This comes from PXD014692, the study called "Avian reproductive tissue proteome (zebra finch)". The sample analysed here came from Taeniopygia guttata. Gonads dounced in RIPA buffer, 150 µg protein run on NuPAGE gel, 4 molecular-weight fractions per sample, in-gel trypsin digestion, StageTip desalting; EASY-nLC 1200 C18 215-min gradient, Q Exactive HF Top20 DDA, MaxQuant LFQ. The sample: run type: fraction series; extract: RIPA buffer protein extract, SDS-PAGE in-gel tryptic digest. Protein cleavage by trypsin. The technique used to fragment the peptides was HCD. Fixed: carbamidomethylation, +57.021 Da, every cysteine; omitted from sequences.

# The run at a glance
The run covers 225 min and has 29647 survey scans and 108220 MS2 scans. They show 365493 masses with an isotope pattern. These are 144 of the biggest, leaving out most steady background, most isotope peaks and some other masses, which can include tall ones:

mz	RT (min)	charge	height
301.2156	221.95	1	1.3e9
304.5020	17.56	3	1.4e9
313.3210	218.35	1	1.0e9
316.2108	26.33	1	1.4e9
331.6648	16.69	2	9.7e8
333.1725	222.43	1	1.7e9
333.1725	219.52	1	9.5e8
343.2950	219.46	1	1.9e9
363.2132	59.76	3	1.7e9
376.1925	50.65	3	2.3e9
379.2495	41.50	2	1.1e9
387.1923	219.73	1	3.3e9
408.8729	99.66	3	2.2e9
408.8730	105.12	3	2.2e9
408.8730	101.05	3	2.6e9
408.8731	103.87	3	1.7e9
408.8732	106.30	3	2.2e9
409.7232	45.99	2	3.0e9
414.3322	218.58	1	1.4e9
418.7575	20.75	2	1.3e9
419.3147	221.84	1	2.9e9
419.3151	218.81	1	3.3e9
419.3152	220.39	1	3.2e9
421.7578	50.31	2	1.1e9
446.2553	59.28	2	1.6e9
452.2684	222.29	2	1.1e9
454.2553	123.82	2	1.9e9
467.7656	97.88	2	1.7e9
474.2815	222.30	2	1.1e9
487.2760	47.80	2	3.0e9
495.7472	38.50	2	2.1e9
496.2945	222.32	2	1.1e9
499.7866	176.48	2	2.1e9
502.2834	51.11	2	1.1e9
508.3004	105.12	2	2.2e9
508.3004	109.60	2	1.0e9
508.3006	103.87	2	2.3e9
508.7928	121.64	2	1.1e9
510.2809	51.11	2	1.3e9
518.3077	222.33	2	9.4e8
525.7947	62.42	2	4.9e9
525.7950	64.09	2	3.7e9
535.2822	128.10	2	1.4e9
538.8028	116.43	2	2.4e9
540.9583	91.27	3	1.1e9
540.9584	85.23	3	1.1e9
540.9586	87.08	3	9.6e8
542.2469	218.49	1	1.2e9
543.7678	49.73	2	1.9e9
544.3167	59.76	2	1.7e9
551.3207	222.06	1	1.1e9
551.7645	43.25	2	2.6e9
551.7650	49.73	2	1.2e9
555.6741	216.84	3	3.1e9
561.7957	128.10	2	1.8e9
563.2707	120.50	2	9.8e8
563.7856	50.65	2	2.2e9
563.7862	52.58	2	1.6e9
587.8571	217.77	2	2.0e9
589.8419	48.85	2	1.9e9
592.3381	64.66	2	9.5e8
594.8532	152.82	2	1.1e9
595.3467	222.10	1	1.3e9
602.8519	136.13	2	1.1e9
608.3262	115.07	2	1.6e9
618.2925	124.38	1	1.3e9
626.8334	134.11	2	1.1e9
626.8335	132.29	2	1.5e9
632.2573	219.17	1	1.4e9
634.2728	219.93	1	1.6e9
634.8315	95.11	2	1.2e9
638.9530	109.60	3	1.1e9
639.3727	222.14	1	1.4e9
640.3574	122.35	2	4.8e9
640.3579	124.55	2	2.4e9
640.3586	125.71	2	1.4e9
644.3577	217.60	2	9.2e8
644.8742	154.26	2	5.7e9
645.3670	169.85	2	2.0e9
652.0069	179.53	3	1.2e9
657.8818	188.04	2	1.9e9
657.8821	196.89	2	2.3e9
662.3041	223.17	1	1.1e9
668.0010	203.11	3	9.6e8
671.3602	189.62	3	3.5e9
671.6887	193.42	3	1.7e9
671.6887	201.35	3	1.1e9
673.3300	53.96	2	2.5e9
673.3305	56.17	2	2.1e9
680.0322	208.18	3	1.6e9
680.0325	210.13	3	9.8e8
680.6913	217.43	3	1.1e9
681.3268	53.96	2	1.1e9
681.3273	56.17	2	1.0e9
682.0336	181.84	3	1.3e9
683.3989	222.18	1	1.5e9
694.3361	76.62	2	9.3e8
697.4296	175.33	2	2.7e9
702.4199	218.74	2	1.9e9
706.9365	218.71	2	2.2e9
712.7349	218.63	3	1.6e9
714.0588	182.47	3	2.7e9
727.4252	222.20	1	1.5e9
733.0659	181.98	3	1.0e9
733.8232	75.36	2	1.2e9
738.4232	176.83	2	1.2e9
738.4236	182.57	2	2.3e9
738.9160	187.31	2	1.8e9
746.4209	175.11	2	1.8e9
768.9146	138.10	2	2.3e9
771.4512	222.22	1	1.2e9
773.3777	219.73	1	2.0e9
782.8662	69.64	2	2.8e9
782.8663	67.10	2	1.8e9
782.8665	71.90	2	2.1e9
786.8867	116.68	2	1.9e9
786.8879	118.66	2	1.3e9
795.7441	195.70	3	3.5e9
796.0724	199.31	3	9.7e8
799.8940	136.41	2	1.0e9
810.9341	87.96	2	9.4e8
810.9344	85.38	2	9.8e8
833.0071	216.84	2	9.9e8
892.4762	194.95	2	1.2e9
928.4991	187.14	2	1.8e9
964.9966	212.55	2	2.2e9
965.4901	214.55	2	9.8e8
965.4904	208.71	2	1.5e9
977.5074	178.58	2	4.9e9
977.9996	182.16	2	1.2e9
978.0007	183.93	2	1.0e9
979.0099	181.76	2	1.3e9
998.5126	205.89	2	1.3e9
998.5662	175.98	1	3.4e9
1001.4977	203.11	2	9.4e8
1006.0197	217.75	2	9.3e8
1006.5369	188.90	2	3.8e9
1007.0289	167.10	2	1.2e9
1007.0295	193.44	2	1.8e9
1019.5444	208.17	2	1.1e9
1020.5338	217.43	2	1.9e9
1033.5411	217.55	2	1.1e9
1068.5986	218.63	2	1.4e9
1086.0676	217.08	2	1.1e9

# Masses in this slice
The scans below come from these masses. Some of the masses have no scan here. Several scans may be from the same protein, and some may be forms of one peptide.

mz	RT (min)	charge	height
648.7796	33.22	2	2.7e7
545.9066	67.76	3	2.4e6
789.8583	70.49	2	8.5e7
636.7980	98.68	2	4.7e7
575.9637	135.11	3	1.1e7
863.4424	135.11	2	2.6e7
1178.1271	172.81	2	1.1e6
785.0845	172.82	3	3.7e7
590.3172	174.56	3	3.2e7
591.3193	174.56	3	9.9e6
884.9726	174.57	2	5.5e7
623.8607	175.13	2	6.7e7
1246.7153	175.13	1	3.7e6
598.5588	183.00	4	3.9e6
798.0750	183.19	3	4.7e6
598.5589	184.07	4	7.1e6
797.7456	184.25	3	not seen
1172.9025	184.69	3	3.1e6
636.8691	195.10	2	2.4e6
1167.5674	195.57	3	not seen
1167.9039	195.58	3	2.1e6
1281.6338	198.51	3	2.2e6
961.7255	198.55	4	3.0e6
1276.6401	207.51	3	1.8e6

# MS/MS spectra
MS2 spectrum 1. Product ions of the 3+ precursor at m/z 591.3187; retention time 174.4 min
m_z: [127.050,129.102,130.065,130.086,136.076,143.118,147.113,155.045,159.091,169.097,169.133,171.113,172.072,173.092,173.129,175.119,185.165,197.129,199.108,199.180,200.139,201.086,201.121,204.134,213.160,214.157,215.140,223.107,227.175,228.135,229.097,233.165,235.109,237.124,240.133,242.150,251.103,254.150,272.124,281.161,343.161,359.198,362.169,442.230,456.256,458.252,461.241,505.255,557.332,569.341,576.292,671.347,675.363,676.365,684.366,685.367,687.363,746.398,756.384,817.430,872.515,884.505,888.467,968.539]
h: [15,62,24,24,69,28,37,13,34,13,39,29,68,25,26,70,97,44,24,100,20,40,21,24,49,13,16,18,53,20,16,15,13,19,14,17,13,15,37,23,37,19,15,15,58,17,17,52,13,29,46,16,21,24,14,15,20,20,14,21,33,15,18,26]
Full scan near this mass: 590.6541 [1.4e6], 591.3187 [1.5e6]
Best candidate: AEAAVPVGSVAAAVAGLCR isolated at M+3
Match probability: 99%
From: Saposin B-type domain-containing protein (A0A674H2V6)
Fragment annotation:
173.092	a(2)+
175.119	y(1)+
201.086	b(2)+
228.135	int VAG
242.150	int AAV
254.150	int PVG
272.124	b(3)+
343.161	b(4)+
442.230	b(5)+
505.255	y(4)+
576.292	y(5)+
675.363	y(6)+
676.365	y(6)+ isotope
746.398	y(7)+
817.430	y(8)+
888.467	y(9)+

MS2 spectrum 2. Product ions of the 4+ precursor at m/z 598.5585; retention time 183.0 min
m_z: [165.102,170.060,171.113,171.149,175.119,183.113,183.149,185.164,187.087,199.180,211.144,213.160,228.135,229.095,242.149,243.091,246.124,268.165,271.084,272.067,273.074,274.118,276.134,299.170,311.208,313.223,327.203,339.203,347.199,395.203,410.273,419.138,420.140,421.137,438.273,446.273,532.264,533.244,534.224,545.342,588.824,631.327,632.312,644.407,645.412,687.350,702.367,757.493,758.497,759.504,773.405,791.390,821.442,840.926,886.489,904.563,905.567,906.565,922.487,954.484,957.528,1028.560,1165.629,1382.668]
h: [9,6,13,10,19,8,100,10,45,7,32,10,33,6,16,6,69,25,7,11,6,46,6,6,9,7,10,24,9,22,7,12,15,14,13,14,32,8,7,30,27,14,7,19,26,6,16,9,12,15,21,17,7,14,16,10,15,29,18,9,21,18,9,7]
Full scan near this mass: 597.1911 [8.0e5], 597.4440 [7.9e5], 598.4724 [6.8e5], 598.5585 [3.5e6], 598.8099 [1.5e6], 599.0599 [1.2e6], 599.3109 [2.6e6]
Best candidate: SWPLGAVVAQGCHAALAAVHGYR
Match probability: 99%
From: peptidyl-tRNA hydrolase (PTRHD1, H0ZY10)
Fragment annotation:
175.119	y(1)+
228.135	int GAV
242.149	int LGA
246.124	a(2)+
268.165	int PLG
274.118	b(2)+
299.170	int VAQ
327.203	int GAVV
339.203	int PLGA
395.203	y(3)+
438.273	int PLGAV
532.264	y(4)+
631.327	y(5)+
702.367	y(6)+
773.405	y(7)+
791.390	y(15)++
840.926	y(16)++
886.489	y(8)+
954.484	y(19)++
957.528	y(9)+
1028.560	y(10)+
1165.629	y(11)+
1382.668	y(13)+

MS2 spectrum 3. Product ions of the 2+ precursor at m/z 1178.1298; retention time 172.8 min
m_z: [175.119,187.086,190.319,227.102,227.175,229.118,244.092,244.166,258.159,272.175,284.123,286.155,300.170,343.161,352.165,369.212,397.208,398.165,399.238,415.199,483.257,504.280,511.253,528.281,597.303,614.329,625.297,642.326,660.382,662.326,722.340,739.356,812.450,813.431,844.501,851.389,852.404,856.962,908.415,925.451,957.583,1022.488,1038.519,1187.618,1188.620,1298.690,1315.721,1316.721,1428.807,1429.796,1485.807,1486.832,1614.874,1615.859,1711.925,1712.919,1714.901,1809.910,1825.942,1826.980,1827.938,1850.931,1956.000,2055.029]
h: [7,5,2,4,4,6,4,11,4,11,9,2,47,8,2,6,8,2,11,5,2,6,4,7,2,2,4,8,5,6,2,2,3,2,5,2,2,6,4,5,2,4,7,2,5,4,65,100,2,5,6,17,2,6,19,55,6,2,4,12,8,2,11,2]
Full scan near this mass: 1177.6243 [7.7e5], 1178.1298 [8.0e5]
Best candidate: LWVENPEGIPTCLALRPYPK isolated at M+2
Match probability: 98%
From: peptidyl-tRNA hydrolase (PTRHD1, H0ZY10)
Fragment annotation:
227.102	int PE
229.118	int VE
244.092	int EN
244.166	y(2)+
258.159	int WV-CO
272.175	a(2)+
284.123	int PEG
286.155	int WV
300.170	b(2)+
343.161	int VEN
369.212	int GIPT
397.208	int PEGI
398.165	int NPEG
399.238	b(3)+
415.199	int WVE
504.280	y(4)+
528.281	b(4)+
614.329	a(5)+
625.297	b(5)-NH3+
642.326	b(5)+
660.382	y(5)+
722.340	b(6)-NH3+
844.501	y(7)+
851.389	b(7)-NH3+
908.415	b(8)-NH3+
925.451	b(8)+
957.583	y(8)+
1038.519	b(9)+
1298.690	y(11)-NH3+
1315.721	y(11)+
1316.721	y(11)+ isotope
1428.807	y(12)+
1485.807	y(13)+
1614.874	y(14)+
1711.925	y(15)+
1712.919	y(15)+ isotope
1825.942	y(16)+

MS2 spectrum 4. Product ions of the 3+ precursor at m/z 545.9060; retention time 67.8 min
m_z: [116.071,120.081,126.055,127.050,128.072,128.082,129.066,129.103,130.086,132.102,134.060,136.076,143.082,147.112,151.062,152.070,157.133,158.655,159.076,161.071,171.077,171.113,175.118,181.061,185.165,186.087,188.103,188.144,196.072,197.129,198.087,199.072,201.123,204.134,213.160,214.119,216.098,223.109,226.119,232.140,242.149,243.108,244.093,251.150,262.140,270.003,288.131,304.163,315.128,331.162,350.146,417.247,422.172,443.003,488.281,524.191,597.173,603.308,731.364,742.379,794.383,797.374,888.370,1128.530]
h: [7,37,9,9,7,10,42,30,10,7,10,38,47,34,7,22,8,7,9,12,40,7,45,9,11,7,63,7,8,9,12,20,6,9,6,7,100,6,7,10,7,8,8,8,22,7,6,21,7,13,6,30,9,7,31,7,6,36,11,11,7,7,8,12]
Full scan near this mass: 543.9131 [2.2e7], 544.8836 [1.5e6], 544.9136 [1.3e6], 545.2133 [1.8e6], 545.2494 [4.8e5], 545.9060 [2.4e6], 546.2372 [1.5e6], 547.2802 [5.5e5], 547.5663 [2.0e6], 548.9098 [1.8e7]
Best candidate: no confident match

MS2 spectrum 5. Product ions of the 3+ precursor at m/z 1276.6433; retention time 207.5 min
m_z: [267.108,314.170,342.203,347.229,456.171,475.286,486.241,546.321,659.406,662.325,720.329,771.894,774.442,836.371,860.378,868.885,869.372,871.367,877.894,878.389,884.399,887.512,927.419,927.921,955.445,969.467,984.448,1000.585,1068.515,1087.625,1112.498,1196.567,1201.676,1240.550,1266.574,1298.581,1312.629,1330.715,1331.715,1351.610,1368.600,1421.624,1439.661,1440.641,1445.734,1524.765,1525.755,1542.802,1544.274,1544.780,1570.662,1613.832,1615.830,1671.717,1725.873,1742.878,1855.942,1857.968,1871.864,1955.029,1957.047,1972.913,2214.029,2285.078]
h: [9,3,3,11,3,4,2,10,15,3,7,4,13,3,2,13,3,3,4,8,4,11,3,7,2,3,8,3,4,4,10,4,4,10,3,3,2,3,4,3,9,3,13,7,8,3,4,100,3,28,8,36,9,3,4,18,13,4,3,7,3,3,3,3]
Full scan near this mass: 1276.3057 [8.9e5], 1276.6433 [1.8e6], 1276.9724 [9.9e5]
Best candidate: EHPDTGAYLQQGAAMTTVVLEAPDEDSLLDLAKSLK isolated at M+1
Match probability: 90%
From: peptidyl-tRNA hydrolase (PTRHD1, H0ZY10)
Fragment annotation:
267.108	b(2)+
314.170	int LEA
342.203	int VLE
347.229	y(3)+
720.329	b(14)++
836.371	b(16)++
871.367	b(8)+
877.894	b(17)-H2O++
878.389	b(17)-NH3++
927.419	b(18)-H2O++
927.921	b(18)-NH3++
984.448	b(9)+
1112.498	b(10)+
1240.550	b(11)+
1331.715	y(12)+
1351.610	b(13)-NH3+
1368.600	b(13)+
1421.624	b(14)-H2O+
1439.661	b(14)+
1615.830	y(31)-NH3++
1671.717	b(16)+
1725.873	y(16)-H2O+
1871.864	b(18)+

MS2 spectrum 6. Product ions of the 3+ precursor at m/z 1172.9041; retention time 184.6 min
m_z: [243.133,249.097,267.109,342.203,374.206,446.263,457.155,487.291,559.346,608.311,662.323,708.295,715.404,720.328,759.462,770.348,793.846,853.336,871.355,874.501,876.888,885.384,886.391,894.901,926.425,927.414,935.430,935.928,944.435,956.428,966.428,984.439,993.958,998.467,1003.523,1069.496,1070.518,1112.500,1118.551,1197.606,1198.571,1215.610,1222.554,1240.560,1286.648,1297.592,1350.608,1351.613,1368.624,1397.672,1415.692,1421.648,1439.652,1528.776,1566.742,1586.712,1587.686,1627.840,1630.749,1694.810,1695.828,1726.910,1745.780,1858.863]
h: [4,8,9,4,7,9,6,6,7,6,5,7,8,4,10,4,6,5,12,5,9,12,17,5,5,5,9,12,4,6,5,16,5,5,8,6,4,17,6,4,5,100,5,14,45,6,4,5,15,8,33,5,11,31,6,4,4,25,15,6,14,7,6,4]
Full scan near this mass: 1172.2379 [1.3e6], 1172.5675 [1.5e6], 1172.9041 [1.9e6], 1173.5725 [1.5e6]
Best candidate: EHPDTGAYLQQGAAM(+15.99)TTVVLEAPDEDSLLDLAK isolated at M+2
Match probability: 99%
From: peptidyl-tRNA hydrolase (PTRHD1, H0ZY10)
Fragment annotation:
243.133	int LE
249.097	b(2)-H2O+
267.109	b(2)+
342.203	int VLE
446.263	y(4)+
457.155	int PDED
559.346	y(5)+
608.311	y(11)++
708.295	b(7)+
720.328	b(14)++
759.462	y(7)+
793.846	b(15)++
853.336	b(8)-H2O+
871.355	b(8)+
874.501	y(8)+
886.391	b(17)-NH3++
894.901	b(17)++
935.430	b(18)-H2O++
935.928	b(18)-NH3++
944.435	b(18)++
966.428	b(9)-H2O+
984.439	b(9)+
993.958	b(19)++
1003.523	y(9)+
1112.500	b(10)+
1118.551	y(10)+
1197.606	y(11)-H2O+
1198.571	y(11)-NH3+
1215.610	y(11)+
1222.554	b(11)-H2O+
1240.560	b(11)+
1286.648	y(12)+
1297.592	b(12)+
1350.608	b(13)-H2O+
1351.613	b(13)-NH3+
1368.624	b(13)+
1397.672	y(13)-H2O+
1415.692	y(13)+
1421.648	b(14)-H2O+
1439.652	b(14)+
1528.776	y(14)+
1586.712	b(15)+
1627.840	y(15)+
1726.910	y(16)+

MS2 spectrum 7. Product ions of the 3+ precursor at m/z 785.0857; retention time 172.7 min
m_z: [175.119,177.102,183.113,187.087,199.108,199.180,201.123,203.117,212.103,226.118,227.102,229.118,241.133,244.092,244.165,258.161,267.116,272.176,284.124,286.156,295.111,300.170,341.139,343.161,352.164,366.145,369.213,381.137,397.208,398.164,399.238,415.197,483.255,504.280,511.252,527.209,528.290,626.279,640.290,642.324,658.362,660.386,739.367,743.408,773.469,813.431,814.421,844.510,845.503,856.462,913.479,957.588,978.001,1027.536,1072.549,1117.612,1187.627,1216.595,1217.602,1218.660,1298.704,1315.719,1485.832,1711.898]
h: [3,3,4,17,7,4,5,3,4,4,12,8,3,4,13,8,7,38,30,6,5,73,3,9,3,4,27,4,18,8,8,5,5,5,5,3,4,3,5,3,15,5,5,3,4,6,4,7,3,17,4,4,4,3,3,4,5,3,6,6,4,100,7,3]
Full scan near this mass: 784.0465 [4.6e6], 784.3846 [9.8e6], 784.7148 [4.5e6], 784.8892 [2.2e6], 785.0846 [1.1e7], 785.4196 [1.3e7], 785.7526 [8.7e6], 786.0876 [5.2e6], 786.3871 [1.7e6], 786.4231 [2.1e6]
Best candidate: LWVENPEGIPTCLALRPYPK
Match probability: 99%
From: peptidyl-tRNA hydrolase (PTRHD1, H0ZY10)
Fragment annotation:
199.108	int PT
201.123	int VE-CO
212.103	int NP
227.102	int PE
229.118	int VE
244.092	int EN
244.165	y(2)+
258.161	int WV-CO
272.176	a(2)+
284.124	int PEG
286.156	int WV
300.170	b(2)+
343.161	int VEN
369.213	int GIPT
397.208	int PEGI
398.164	int NPEG
399.238	b(3)+
415.197	int WVE
504.280	y(4)+
528.290	b(4)+
642.324	b(5)+
658.362	y(11)++
660.386	y(5)+
739.367	b(6)+
743.408	y(13)++
773.469	y(6)+
844.510	y(7)+
856.462	y(15)++
913.479	y(16)++
957.588	y(8)+
978.001	y(17)++
1027.536	y(18)++
1117.612	y(9)+
1218.660	y(10)+
1298.704	y(11)-NH3+
1315.719	y(11)+
1485.832	y(13)+
1711.898	y(15)+

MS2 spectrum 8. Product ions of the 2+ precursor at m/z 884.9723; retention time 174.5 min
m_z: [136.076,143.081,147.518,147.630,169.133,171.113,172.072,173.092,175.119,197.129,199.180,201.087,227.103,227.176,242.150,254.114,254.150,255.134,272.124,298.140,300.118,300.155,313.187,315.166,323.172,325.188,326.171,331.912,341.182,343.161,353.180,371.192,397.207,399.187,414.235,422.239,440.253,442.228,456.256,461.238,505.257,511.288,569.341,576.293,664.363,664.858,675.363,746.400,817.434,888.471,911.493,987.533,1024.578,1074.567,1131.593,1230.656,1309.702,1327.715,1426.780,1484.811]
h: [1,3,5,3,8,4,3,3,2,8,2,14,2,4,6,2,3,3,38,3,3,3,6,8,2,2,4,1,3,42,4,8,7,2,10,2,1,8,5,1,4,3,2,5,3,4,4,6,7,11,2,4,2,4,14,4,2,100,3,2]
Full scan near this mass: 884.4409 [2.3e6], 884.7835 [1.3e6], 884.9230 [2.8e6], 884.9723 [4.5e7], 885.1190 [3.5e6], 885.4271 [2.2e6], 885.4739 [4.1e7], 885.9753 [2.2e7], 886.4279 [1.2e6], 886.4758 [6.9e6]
Best candidate: AEAAVPVGSVAAAVAGLCR
Match probability: 99%
From: Saposin B-type domain-containing protein (A0A674H2V6)
Fragment annotation:
143.081	int AA
169.133	int VP-CO
171.113	int AV
173.092	a(2)+
175.119	y(1)+
197.129	int VP
201.087	b(2)+
242.150	int AAV
254.114	b(3)-H2O+
254.150	int PVG
272.124	b(3)+
313.187	int VAAA
315.166	a(4)+
341.182	int PVGS
343.161	b(4)+
371.192	int EAAV
414.235	a(5)+
440.253	int PVGSV
442.228	b(5)+
505.257	y(4)+
511.288	int PVGSVA
576.293	y(5)+
664.363	y(14)++
675.363	y(6)+
746.400	y(7)+
817.434	y(8)+
888.471	y(9)+
987.533	y(10)+
1074.567	y(11)+
1131.593	y(12)+
1230.656	y(13)+
1309.702	y(14)-H2O+
1327.715	y(14)+
1426.780	y(15)+
Likely co-fragmented peptide: GNIPTYVINLDLPPSR (2+, m/z 884.98): b(2)+ 172.072, y(4)+ 456.256, y(5)+ 569.341, y(8)+ 911.493, y(9)+ 1024.578, y(13)+ 1484.811

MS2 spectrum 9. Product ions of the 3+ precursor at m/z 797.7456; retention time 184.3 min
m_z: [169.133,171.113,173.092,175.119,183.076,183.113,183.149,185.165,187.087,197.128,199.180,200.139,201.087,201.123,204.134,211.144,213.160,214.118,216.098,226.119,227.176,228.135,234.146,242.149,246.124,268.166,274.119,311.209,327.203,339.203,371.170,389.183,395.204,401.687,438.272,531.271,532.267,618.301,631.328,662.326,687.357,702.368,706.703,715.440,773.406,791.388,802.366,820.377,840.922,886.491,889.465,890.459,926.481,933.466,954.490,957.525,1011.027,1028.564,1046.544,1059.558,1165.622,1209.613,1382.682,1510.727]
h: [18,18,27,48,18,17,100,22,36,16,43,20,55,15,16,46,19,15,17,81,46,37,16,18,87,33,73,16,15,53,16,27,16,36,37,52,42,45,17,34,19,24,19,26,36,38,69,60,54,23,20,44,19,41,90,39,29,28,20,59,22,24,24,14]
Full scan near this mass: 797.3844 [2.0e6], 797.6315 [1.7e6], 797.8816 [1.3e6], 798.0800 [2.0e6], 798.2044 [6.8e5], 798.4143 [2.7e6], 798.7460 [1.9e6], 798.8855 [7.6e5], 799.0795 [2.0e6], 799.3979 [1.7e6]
Same neutral mass as scan 2, at another charge. Shared peaks include scan 2's y(8)+, y(9)+, y(10)+, y(11)+, y(13)+, y(15)++, y(16)++ and y(19)++.
Best candidate: SWPLGAVVAQGCHAALAAVHGYR
Match probability: 99%
From: peptidyl-tRNA hydrolase (PTRHD1, H0ZY10)
Fragment annotation:
175.119	y(1)+
228.135	int GAV
242.149	int LGA
246.124	a(2)+
268.166	int PLG
274.119	b(2)+
327.203	int GAVV
339.203	int PLGA
371.170	b(3)+
395.204	y(3)+
438.272	int PLGAV
532.267	y(4)+
631.328	y(5)+
702.368	y(6)+
706.703	y(21)+++
773.406	y(7)+
791.388	y(15)++
840.922	y(16)++
886.491	y(8)+
890.459	y(17)++
954.490	y(19)++
957.525	y(9)+
1011.027	y(20)++
1028.564	y(10)+
1059.558	y(21)++
1165.622	y(11)+
1382.682	y(13)+
1510.727	y(14)+

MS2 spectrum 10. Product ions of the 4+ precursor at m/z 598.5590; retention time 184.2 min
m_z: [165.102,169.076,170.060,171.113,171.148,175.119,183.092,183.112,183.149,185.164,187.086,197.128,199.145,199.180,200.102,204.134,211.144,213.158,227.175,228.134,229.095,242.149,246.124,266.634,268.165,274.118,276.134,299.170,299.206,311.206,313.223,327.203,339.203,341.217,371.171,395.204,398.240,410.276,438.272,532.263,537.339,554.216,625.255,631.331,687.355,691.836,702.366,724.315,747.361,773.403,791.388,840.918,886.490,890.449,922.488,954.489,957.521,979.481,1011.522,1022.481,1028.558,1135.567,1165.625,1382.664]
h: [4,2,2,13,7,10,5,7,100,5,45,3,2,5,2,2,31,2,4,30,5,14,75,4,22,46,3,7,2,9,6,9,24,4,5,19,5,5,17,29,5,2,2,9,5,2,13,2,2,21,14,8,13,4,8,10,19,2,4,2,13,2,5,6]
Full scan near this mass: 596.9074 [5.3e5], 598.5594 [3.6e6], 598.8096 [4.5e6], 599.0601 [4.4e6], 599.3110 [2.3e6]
The same precursor as scan 2. Shared peaks include scan 2's y(8)+, y(9)+, y(10)+, y(11)+, y(13)+, y(15)++, y(16)++ and y(19)++.
Best candidate: SWPLGAVVAQGCHAALAAVHGYR
Match probability: 99%
From: peptidyl-tRNA hydrolase (PTRHD1, H0ZY10)
Fragment annotation:
171.113	int LG
171.148	int VV-CO
175.119	y(1)+
183.149	int PL-CO
199.145	int VV
200.102	int AQ
211.144	int PL
228.134	int GAV
242.149	int LGA
246.124	a(2)+
266.634	y(4)++
268.165	int PLG
274.118	b(2)+
299.170	int VAQ
327.203	int GAVV
339.203	int PLGA
341.217	int LGAV
371.171	b(3)+
395.204	y(3)+
398.240	int VVAQ
438.272	int PLGAV
532.263	y(4)+
537.339	int PLGAVV
631.331	y(5)+
691.836	y(13)++
702.366	y(6)+
747.361	y(14)-NH3++
773.403	y(7)+
791.388	y(15)++
840.918	y(16)++
886.490	y(8)+
890.449	y(17)++
954.489	y(19)++
957.521	y(9)+
1011.522	y(10)-NH3+
1028.558	y(10)+
1165.625	y(11)+
1382.664	y(13)+

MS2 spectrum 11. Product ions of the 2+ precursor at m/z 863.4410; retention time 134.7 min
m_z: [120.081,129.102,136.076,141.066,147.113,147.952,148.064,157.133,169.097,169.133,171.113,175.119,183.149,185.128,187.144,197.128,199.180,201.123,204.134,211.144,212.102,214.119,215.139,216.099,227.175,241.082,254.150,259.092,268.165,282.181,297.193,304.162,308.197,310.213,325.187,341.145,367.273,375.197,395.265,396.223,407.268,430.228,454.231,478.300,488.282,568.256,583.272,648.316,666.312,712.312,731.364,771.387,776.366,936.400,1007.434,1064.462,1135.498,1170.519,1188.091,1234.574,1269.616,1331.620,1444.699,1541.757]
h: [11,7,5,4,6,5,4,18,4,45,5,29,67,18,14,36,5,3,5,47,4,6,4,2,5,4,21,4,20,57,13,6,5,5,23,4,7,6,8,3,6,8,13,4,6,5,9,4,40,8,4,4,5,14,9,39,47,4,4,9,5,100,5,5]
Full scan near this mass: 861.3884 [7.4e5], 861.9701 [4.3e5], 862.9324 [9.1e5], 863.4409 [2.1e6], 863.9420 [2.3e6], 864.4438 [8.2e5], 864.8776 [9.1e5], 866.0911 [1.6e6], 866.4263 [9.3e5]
Best candidate: ALPLPVAGACQCLAER
Match probability: 99%
From: Saposin B-type domain-containing protein (A0A674H2V6)
Fragment annotation:
157.133	a(2)+
169.133	int PV-CO
171.113	int VA
175.119	y(1)+
183.149	int LP-CO
185.128	b(2)+
197.128	int PV
211.144	int LP
268.165	int PVA
282.181	b(3)+
304.162	y(2)+
308.197	int PLP
310.213	int LPV
325.187	int PVAG
367.273	a(4)+
375.197	y(3)+
395.265	b(4)+
396.223	int PVAGA
407.268	int PLPV
478.300	int PLPVA
488.282	y(4)+
568.256	y(10)++
648.316	y(5)+
666.312	y(12)++
771.387	y(14)++
776.366	y(6)+
936.400	y(7)+
1007.434	y(8)+
1064.462	y(9)+
1135.498	y(10)+
1234.574	y(11)+
1331.620	y(12)+
1444.699	y(13)+
1541.757	y(14)+

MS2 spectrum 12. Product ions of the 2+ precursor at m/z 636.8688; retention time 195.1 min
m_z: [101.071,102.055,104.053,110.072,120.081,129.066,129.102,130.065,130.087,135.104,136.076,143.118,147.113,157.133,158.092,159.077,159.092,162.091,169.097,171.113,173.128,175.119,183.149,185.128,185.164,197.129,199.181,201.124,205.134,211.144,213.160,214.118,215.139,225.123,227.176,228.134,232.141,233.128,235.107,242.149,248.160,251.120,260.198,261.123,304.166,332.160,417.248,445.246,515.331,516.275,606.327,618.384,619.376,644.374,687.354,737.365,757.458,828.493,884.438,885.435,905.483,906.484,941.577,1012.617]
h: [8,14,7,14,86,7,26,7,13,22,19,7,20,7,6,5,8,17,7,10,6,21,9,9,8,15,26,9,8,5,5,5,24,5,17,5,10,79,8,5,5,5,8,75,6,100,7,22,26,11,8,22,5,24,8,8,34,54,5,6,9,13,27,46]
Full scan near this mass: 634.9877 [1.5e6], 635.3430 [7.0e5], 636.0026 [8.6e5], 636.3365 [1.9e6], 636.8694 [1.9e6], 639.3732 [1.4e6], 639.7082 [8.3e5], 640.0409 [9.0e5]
Best candidate: (+26.02)-YAALALEGLLGR
Match probability: 85%
From: Saposin B-type domain-containing protein (A0A674H2V6)
Fragment annotation:
102.055	imm. E
136.076	imm. Y
143.118	int GL-CO
157.133	int AL-CO
158.092	y(1)-NH3+
162.091	a(1)+
171.113	int GL
175.119	y(1)+
185.128	int AL
199.181	int LL-CO
227.176	int LL
232.141	y(2)+
233.128	a(2)+
261.123	b(2)+
304.166	a(3)+
332.160	b(3)+
417.248	a(4)+
445.246	b(4)+
515.331	y(5)+
644.374	y(6)+
757.458	y(7)+
828.493	y(8)+
941.577	y(9)+
1012.617	y(10)+

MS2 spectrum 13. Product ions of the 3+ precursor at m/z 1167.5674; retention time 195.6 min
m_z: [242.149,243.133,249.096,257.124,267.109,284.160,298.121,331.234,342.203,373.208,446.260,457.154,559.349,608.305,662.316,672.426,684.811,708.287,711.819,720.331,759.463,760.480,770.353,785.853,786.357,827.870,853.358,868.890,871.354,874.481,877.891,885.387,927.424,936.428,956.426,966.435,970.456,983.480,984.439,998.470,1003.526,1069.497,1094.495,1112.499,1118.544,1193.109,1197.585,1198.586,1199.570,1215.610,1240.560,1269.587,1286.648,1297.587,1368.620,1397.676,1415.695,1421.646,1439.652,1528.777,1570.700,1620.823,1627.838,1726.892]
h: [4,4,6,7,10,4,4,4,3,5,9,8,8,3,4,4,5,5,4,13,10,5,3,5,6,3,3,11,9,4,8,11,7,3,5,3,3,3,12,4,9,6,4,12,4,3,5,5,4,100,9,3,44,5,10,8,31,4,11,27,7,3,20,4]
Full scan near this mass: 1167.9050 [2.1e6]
Best candidate: EHPDTGAYLQQGAAMTTVVLEAPDEDSLLDLAK isolated at M+2
Match probability: 99%
From: peptidyl-tRNA hydrolase (PTRHD1, H0ZY10)
Fragment annotation:
242.149	int LQ
243.133	int LE
249.096	b(2)-H2O+
257.124	int QQ
267.109	b(2)+
331.234	y(3)+
342.203	int VLE
446.260	y(4)+
457.154	int PDED
559.349	y(5)+
608.305	y(11)++
672.426	y(6)+
684.811	b(13)++
708.287	b(7)+
711.819	b(14)-NH3++
720.331	b(14)++
759.463	y(7)+
785.853	b(15)++
786.357	b(15)++ isotope
827.870	b(16)-NH3++
853.358	b(8)-H2O+
871.354	b(8)+
874.481	y(8)+
877.891	b(17)-H2O++
927.424	b(18)-H2O++
936.428	b(18)++
966.435	b(9)-H2O+
984.439	b(9)+
1003.526	y(9)+
1094.495	b(10)-H2O+
1112.499	b(10)+
1118.544	y(10)+
1197.585	y(11)-H2O+
1198.586	y(11)-NH3+
1215.610	y(11)+
1240.560	b(11)+
1269.587	a(12)+
1286.648	y(12)+
1297.587	b(12)+
1368.620	b(13)+
1397.676	y(13)-H2O+
1415.695	y(13)+
1421.646	b(14)-H2O+
1439.652	b(14)+
1528.777	y(14)+
1570.700	b(15)+
1627.838	y(15)+
1726.892	y(16)+

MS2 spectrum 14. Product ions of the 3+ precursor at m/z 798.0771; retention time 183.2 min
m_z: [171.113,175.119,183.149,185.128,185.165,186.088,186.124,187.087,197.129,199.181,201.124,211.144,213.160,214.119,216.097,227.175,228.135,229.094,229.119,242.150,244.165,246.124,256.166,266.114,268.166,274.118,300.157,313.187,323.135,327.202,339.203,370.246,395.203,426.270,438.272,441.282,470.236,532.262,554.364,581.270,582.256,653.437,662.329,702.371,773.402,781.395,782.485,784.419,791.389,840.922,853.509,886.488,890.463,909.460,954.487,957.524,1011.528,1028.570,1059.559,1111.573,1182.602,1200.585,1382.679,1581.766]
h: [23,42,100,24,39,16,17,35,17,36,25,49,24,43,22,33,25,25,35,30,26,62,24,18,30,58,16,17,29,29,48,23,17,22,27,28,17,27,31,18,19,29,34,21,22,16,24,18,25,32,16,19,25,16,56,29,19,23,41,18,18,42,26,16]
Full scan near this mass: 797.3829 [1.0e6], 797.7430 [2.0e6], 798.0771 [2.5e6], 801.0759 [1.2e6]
Best candidate: SWPLGAVVAQGCHAALAAVHGYR isolated at M+1
Match probability: 99%
From: peptidyl-tRNA hydrolase (PTRHD1, H0ZY10)
Fragment annotation:
175.119	y(1)+
228.135	int GAV
242.150	int LGA
246.124	a(2)+
256.166	int AAL
268.166	int PLG
274.118	b(2)+
327.202	int GAVV
339.203	int PLGA
395.203	y(3)+
438.272	int PLGAV
532.262	y(4)+
702.371	y(6)+
773.402	y(7)+
791.389	y(15)++
840.922	y(16)++
886.488	y(8)+
890.463	y(17)++
954.487	y(19)++
957.524	y(9)+
1011.528	y(10)-NH3+
1028.570	y(10)+
1059.559	y(21)++
1382.679	y(13)+
1581.766	y(15)+

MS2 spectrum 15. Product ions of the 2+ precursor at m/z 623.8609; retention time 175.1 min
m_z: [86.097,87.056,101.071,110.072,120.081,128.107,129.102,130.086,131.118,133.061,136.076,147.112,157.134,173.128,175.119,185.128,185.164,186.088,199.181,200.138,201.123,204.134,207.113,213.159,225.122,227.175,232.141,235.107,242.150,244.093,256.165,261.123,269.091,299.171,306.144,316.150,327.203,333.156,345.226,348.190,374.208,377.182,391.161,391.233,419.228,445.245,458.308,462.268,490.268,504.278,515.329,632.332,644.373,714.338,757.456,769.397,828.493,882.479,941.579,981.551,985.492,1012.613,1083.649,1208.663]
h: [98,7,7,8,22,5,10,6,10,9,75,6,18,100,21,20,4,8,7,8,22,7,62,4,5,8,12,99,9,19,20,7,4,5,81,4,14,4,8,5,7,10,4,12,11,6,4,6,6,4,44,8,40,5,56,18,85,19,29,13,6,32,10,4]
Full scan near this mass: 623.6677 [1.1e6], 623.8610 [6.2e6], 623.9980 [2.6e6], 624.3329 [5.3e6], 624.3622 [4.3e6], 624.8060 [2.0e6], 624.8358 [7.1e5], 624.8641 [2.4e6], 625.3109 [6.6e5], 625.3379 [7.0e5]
Against scan 12, this peptide measures about 26.02 Da lighter. The peaks in common include scan 12's y(1)+, y(2)+, y(5)+, y(6)+, y(7)+, y(8)+, y(9)+ and y(10)+. Moved by the same mass: scan 12's b(2)+ to 235.107, b(3)+ to 306.144, b(4)+ to 419.228.
Best candidate: YAALALEGLLGR
Match probability: 99%
From: Saposin B-type domain-containing protein (A0A674H2V6)
Fragment annotation:
86.097	imm. L/I
136.076	imm. Y
157.134	int AL-CO
175.119	y(1)+
185.128	int AL
199.181	int LL-CO
207.113	a(2)+
227.175	int LL
232.141	y(2)+
235.107	b(2)+
256.165	int AAL
306.144	b(3)+
327.203	int AALA
345.226	y(3)+
391.233	a(4)+
419.228	b(4)+
458.308	y(4)+
462.268	a(5)+
490.268	b(5)+
515.329	y(5)+
644.373	y(6)+
757.456	y(7)+
828.493	y(8)+
941.579	y(9)+
1012.613	y(10)+
1083.649	y(11)+
Likely co-fragmented peptide: SIDQFANLVLHQTVER (3+, m/z 624.00): b(2)+ 201.123, b(3)+ 316.150, y(4)+ 504.278, y(5)+ 632.332, y(6)+ 769.397, y(7)+ 882.479, y(8)+ 981.551

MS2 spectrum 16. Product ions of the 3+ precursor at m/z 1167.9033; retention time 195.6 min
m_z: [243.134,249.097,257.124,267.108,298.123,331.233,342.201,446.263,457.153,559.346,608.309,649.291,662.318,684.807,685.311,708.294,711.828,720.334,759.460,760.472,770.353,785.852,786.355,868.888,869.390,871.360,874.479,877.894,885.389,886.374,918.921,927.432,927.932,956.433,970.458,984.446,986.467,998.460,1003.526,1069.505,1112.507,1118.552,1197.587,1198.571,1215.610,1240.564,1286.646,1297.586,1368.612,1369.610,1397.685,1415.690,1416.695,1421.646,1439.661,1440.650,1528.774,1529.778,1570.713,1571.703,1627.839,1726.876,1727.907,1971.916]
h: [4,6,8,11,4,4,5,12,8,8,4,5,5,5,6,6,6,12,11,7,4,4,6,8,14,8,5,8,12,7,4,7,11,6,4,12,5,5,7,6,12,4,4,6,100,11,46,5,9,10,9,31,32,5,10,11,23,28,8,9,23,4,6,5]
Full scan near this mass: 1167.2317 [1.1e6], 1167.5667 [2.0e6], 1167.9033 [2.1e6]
Best candidate: EHPDTGAYLQQGAAMTTVVLEAPDEDSLLDLAK isolated at M+3
Match probability: 99%
From: peptidyl-tRNA hydrolase (PTRHD1, H0ZY10)
Fragment annotation:
243.134	int LE
249.097	b(2)-H2O+
257.124	int QQ
267.108	b(2)+
331.233	y(3)+
342.201	int VLE
446.263	y(4)+
457.153	int PDED
559.346	y(5)+
608.309	y(11)++
649.291	b(12)++
684.807	b(13)++
685.311	b(13)++ isotope
708.294	b(7)+
711.828	b(14)-NH3++
720.334	b(14)++
759.460	y(7)+
785.852	b(15)++
786.355	b(15)++ isotope
871.360	b(8)+
874.479	y(8)+
877.894	b(17)-H2O++
927.432	b(18)-H2O++
927.932	b(18)-NH3++
984.446	b(9)+
1003.526	y(9)+
1112.507	b(10)+
1118.552	y(10)+
1197.587	y(11)-H2O+
1198.571	y(11)-NH3+
1215.610	y(11)+
1240.564	b(11)+
1286.646	y(12)+
1297.586	b(12)+
1368.612	b(13)+
1369.610	b(13)+ isotope
1397.685	y(13)-H2O+
1415.690	y(13)+
1416.695	y(13)+ isotope
1421.646	b(14)-H2O+
1439.661	b(14)+
1528.774	y(14)+
1529.778	y(14)+ isotope
1570.713	b(15)+
1571.703	b(15)+ isotope
1627.839	y(15)+

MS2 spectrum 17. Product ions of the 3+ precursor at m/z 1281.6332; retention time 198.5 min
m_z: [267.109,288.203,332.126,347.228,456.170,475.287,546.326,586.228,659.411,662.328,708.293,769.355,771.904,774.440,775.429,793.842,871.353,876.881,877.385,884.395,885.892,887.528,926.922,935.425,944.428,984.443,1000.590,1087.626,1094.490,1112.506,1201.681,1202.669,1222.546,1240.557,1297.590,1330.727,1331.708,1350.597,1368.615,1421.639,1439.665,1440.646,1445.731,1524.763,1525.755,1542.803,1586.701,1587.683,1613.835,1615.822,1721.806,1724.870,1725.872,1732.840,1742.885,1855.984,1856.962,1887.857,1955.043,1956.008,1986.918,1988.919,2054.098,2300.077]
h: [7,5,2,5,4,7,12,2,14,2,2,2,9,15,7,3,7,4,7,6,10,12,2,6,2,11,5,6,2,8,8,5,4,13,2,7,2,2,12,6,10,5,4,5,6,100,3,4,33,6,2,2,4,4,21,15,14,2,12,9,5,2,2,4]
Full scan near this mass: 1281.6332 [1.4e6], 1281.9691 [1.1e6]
Best candidate: EHPDTGAYLQQGAAM(+15.99)TTVVLEAPDEDSLLDLAKSLK
Match probability: 90%
From: peptidyl-tRNA hydrolase (PTRHD1, H0ZY10)
Fragment annotation:
267.109	b(2)+
347.228	y(3)+
708.293	b(7)+
793.842	b(15)++
871.353	b(8)+
885.892	b(17)-H2O++
935.425	b(18)-H2O++
944.428	b(18)++
984.443	b(9)+
1094.490	b(10)-H2O+
1112.506	b(10)+
1222.546	b(11)-H2O+
1240.557	b(11)+
1297.590	b(12)+
1350.597	b(13)-H2O+
1368.615	b(13)+
1421.639	b(14)-H2O+
1439.665	b(14)+
1586.701	b(15)+
1725.872	y(16)-H2O+
1856.962	y(17)+
1887.857	b(18)+
1986.918	b(19)+
2300.077	b(22)+

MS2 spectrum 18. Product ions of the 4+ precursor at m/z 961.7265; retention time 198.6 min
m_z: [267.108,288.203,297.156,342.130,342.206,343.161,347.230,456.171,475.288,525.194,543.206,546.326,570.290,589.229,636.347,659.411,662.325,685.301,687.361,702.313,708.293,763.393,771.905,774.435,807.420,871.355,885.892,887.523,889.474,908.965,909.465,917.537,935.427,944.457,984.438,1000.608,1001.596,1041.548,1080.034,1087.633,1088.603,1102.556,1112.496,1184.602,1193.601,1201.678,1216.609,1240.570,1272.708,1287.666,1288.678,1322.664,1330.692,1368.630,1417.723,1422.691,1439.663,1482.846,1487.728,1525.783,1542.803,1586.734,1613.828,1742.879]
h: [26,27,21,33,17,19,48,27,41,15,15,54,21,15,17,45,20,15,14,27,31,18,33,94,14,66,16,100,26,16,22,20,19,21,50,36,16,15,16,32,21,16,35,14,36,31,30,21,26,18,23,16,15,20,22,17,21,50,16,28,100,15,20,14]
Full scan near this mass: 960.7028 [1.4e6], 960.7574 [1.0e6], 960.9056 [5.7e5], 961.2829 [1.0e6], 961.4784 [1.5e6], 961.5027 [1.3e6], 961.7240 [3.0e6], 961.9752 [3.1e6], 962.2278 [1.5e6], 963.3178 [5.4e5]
Best candidate: EHPDTGAYLQQGAAM(+15.99)TTVVLEAPDEDSLLDLAKSLK isolated at M+1
Match probability: 65%
Other possibilities: EHPDTGAYLQQ(+0.98)GAAM(+15.99)TTVVLEAPDEDSLLDLAKSLK [10%]
From: peptidyl-tRNA hydrolase (PTRHD1, H0ZY10), if the peptide is right
Fragment annotation for the leading candidate:
267.108	b(2)+
342.130	int PDE
347.230	y(3)+
708.293	b(7)+
871.355	b(8)+
885.892	b(17)-H2O++
935.427	b(18)-H2O++
984.438	b(9)+
1112.496	b(10)+
1193.601	y(22)-H2O++
1240.570	b(11)+
1368.630	b(13)+
1439.663	b(14)+
1525.783	y(14)-H2O+

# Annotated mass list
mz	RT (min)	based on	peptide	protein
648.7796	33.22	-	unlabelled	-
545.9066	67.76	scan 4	unlabelled	-
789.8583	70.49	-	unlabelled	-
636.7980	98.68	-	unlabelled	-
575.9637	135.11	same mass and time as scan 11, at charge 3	ALPLPVAGACQCLAER	Saposin B-type domain-containing protein (A0A674H2V6)
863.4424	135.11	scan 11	ALPLPVAGACQCLAER	Saposin B-type domain-containing protein (A0A674H2V6)
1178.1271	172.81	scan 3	LWVENPEGIPTCLALRPYPK isolated at M+2	PTRHD1
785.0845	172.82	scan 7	LWVENPEGIPTCLALRPYPK	PTRHD1
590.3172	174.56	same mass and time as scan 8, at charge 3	AEAAVPVGSVAAAVAGLCR	Saposin B-type domain-containing protein (A0A674H2V6)
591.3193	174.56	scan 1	AEAAVPVGSVAAAVAGLCR isolated at M+3	Saposin B-type domain-containing protein (A0A674H2V6)
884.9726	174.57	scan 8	AEAAVPVGSVAAAVAGLCR	Saposin B-type domain-containing protein (A0A674H2V6)
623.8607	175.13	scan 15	YAALALEGLLGR	Saposin B-type domain-containing protein (A0A674H2V6)
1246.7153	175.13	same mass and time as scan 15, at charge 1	YAALALEGLLGR	Saposin B-type domain-containing protein (A0A674H2V6)
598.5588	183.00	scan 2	SWPLGAVVAQGCHAALAAVHGYR	PTRHD1
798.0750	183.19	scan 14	SWPLGAVVAQGCHAALAAVHGYR isolated at M+1	PTRHD1
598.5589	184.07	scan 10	SWPLGAVVAQGCHAALAAVHGYR	PTRHD1
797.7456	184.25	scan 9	SWPLGAVVAQGCHAALAAVHGYR	PTRHD1
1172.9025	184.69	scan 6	EHPDTGAYLQQGAAM(+15.99)TTVVLEAPDEDSLLDLAK isolated at M+2	PTRHD1
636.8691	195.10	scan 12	(+26.02)-YAALALEGLLGR	Saposin B-type domain-containing protein (A0A674H2V6)
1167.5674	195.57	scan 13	EHPDTGAYLQQGAAMTTVVLEAPDEDSLLDLAK isolated at M+2	PTRHD1
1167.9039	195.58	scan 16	EHPDTGAYLQQGAAMTTVVLEAPDEDSLLDLAK isolated at M+3	PTRHD1
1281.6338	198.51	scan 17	EHPDTGAYLQQGAAM(+15.99)TTVVLEAPDEDSLLDLAKSLK	PTRHD1
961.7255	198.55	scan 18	EHPDTGAYLQQGAAM(+15.99)TTVVLEAPDEDSLLDLAKSLK isolated at M+1 (uncertain)	PTRHD1, if the peptide is right
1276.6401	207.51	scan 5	EHPDTGAYLQQGAAMTTVVLEAPDEDSLLDLAKSLK isolated at M+1	PTRHD1

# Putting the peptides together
- Scans 1, 8, 11, 12 and 15: 3 peptides of Saposin B-type domain-containing protein (A0A674H2V6). These scans cover residues 18-64 of its 139 residues.
- Scans 2, 3, 5, 6, 7, 9, 10, 13, 14, 16 and 17: 4 peptides of peptidyl-tRNA hydrolase (PTRHD1, H0ZY10). These scans cover residues 36-94 and 102-121 of its 135 residues. Scan 18 may belong here too.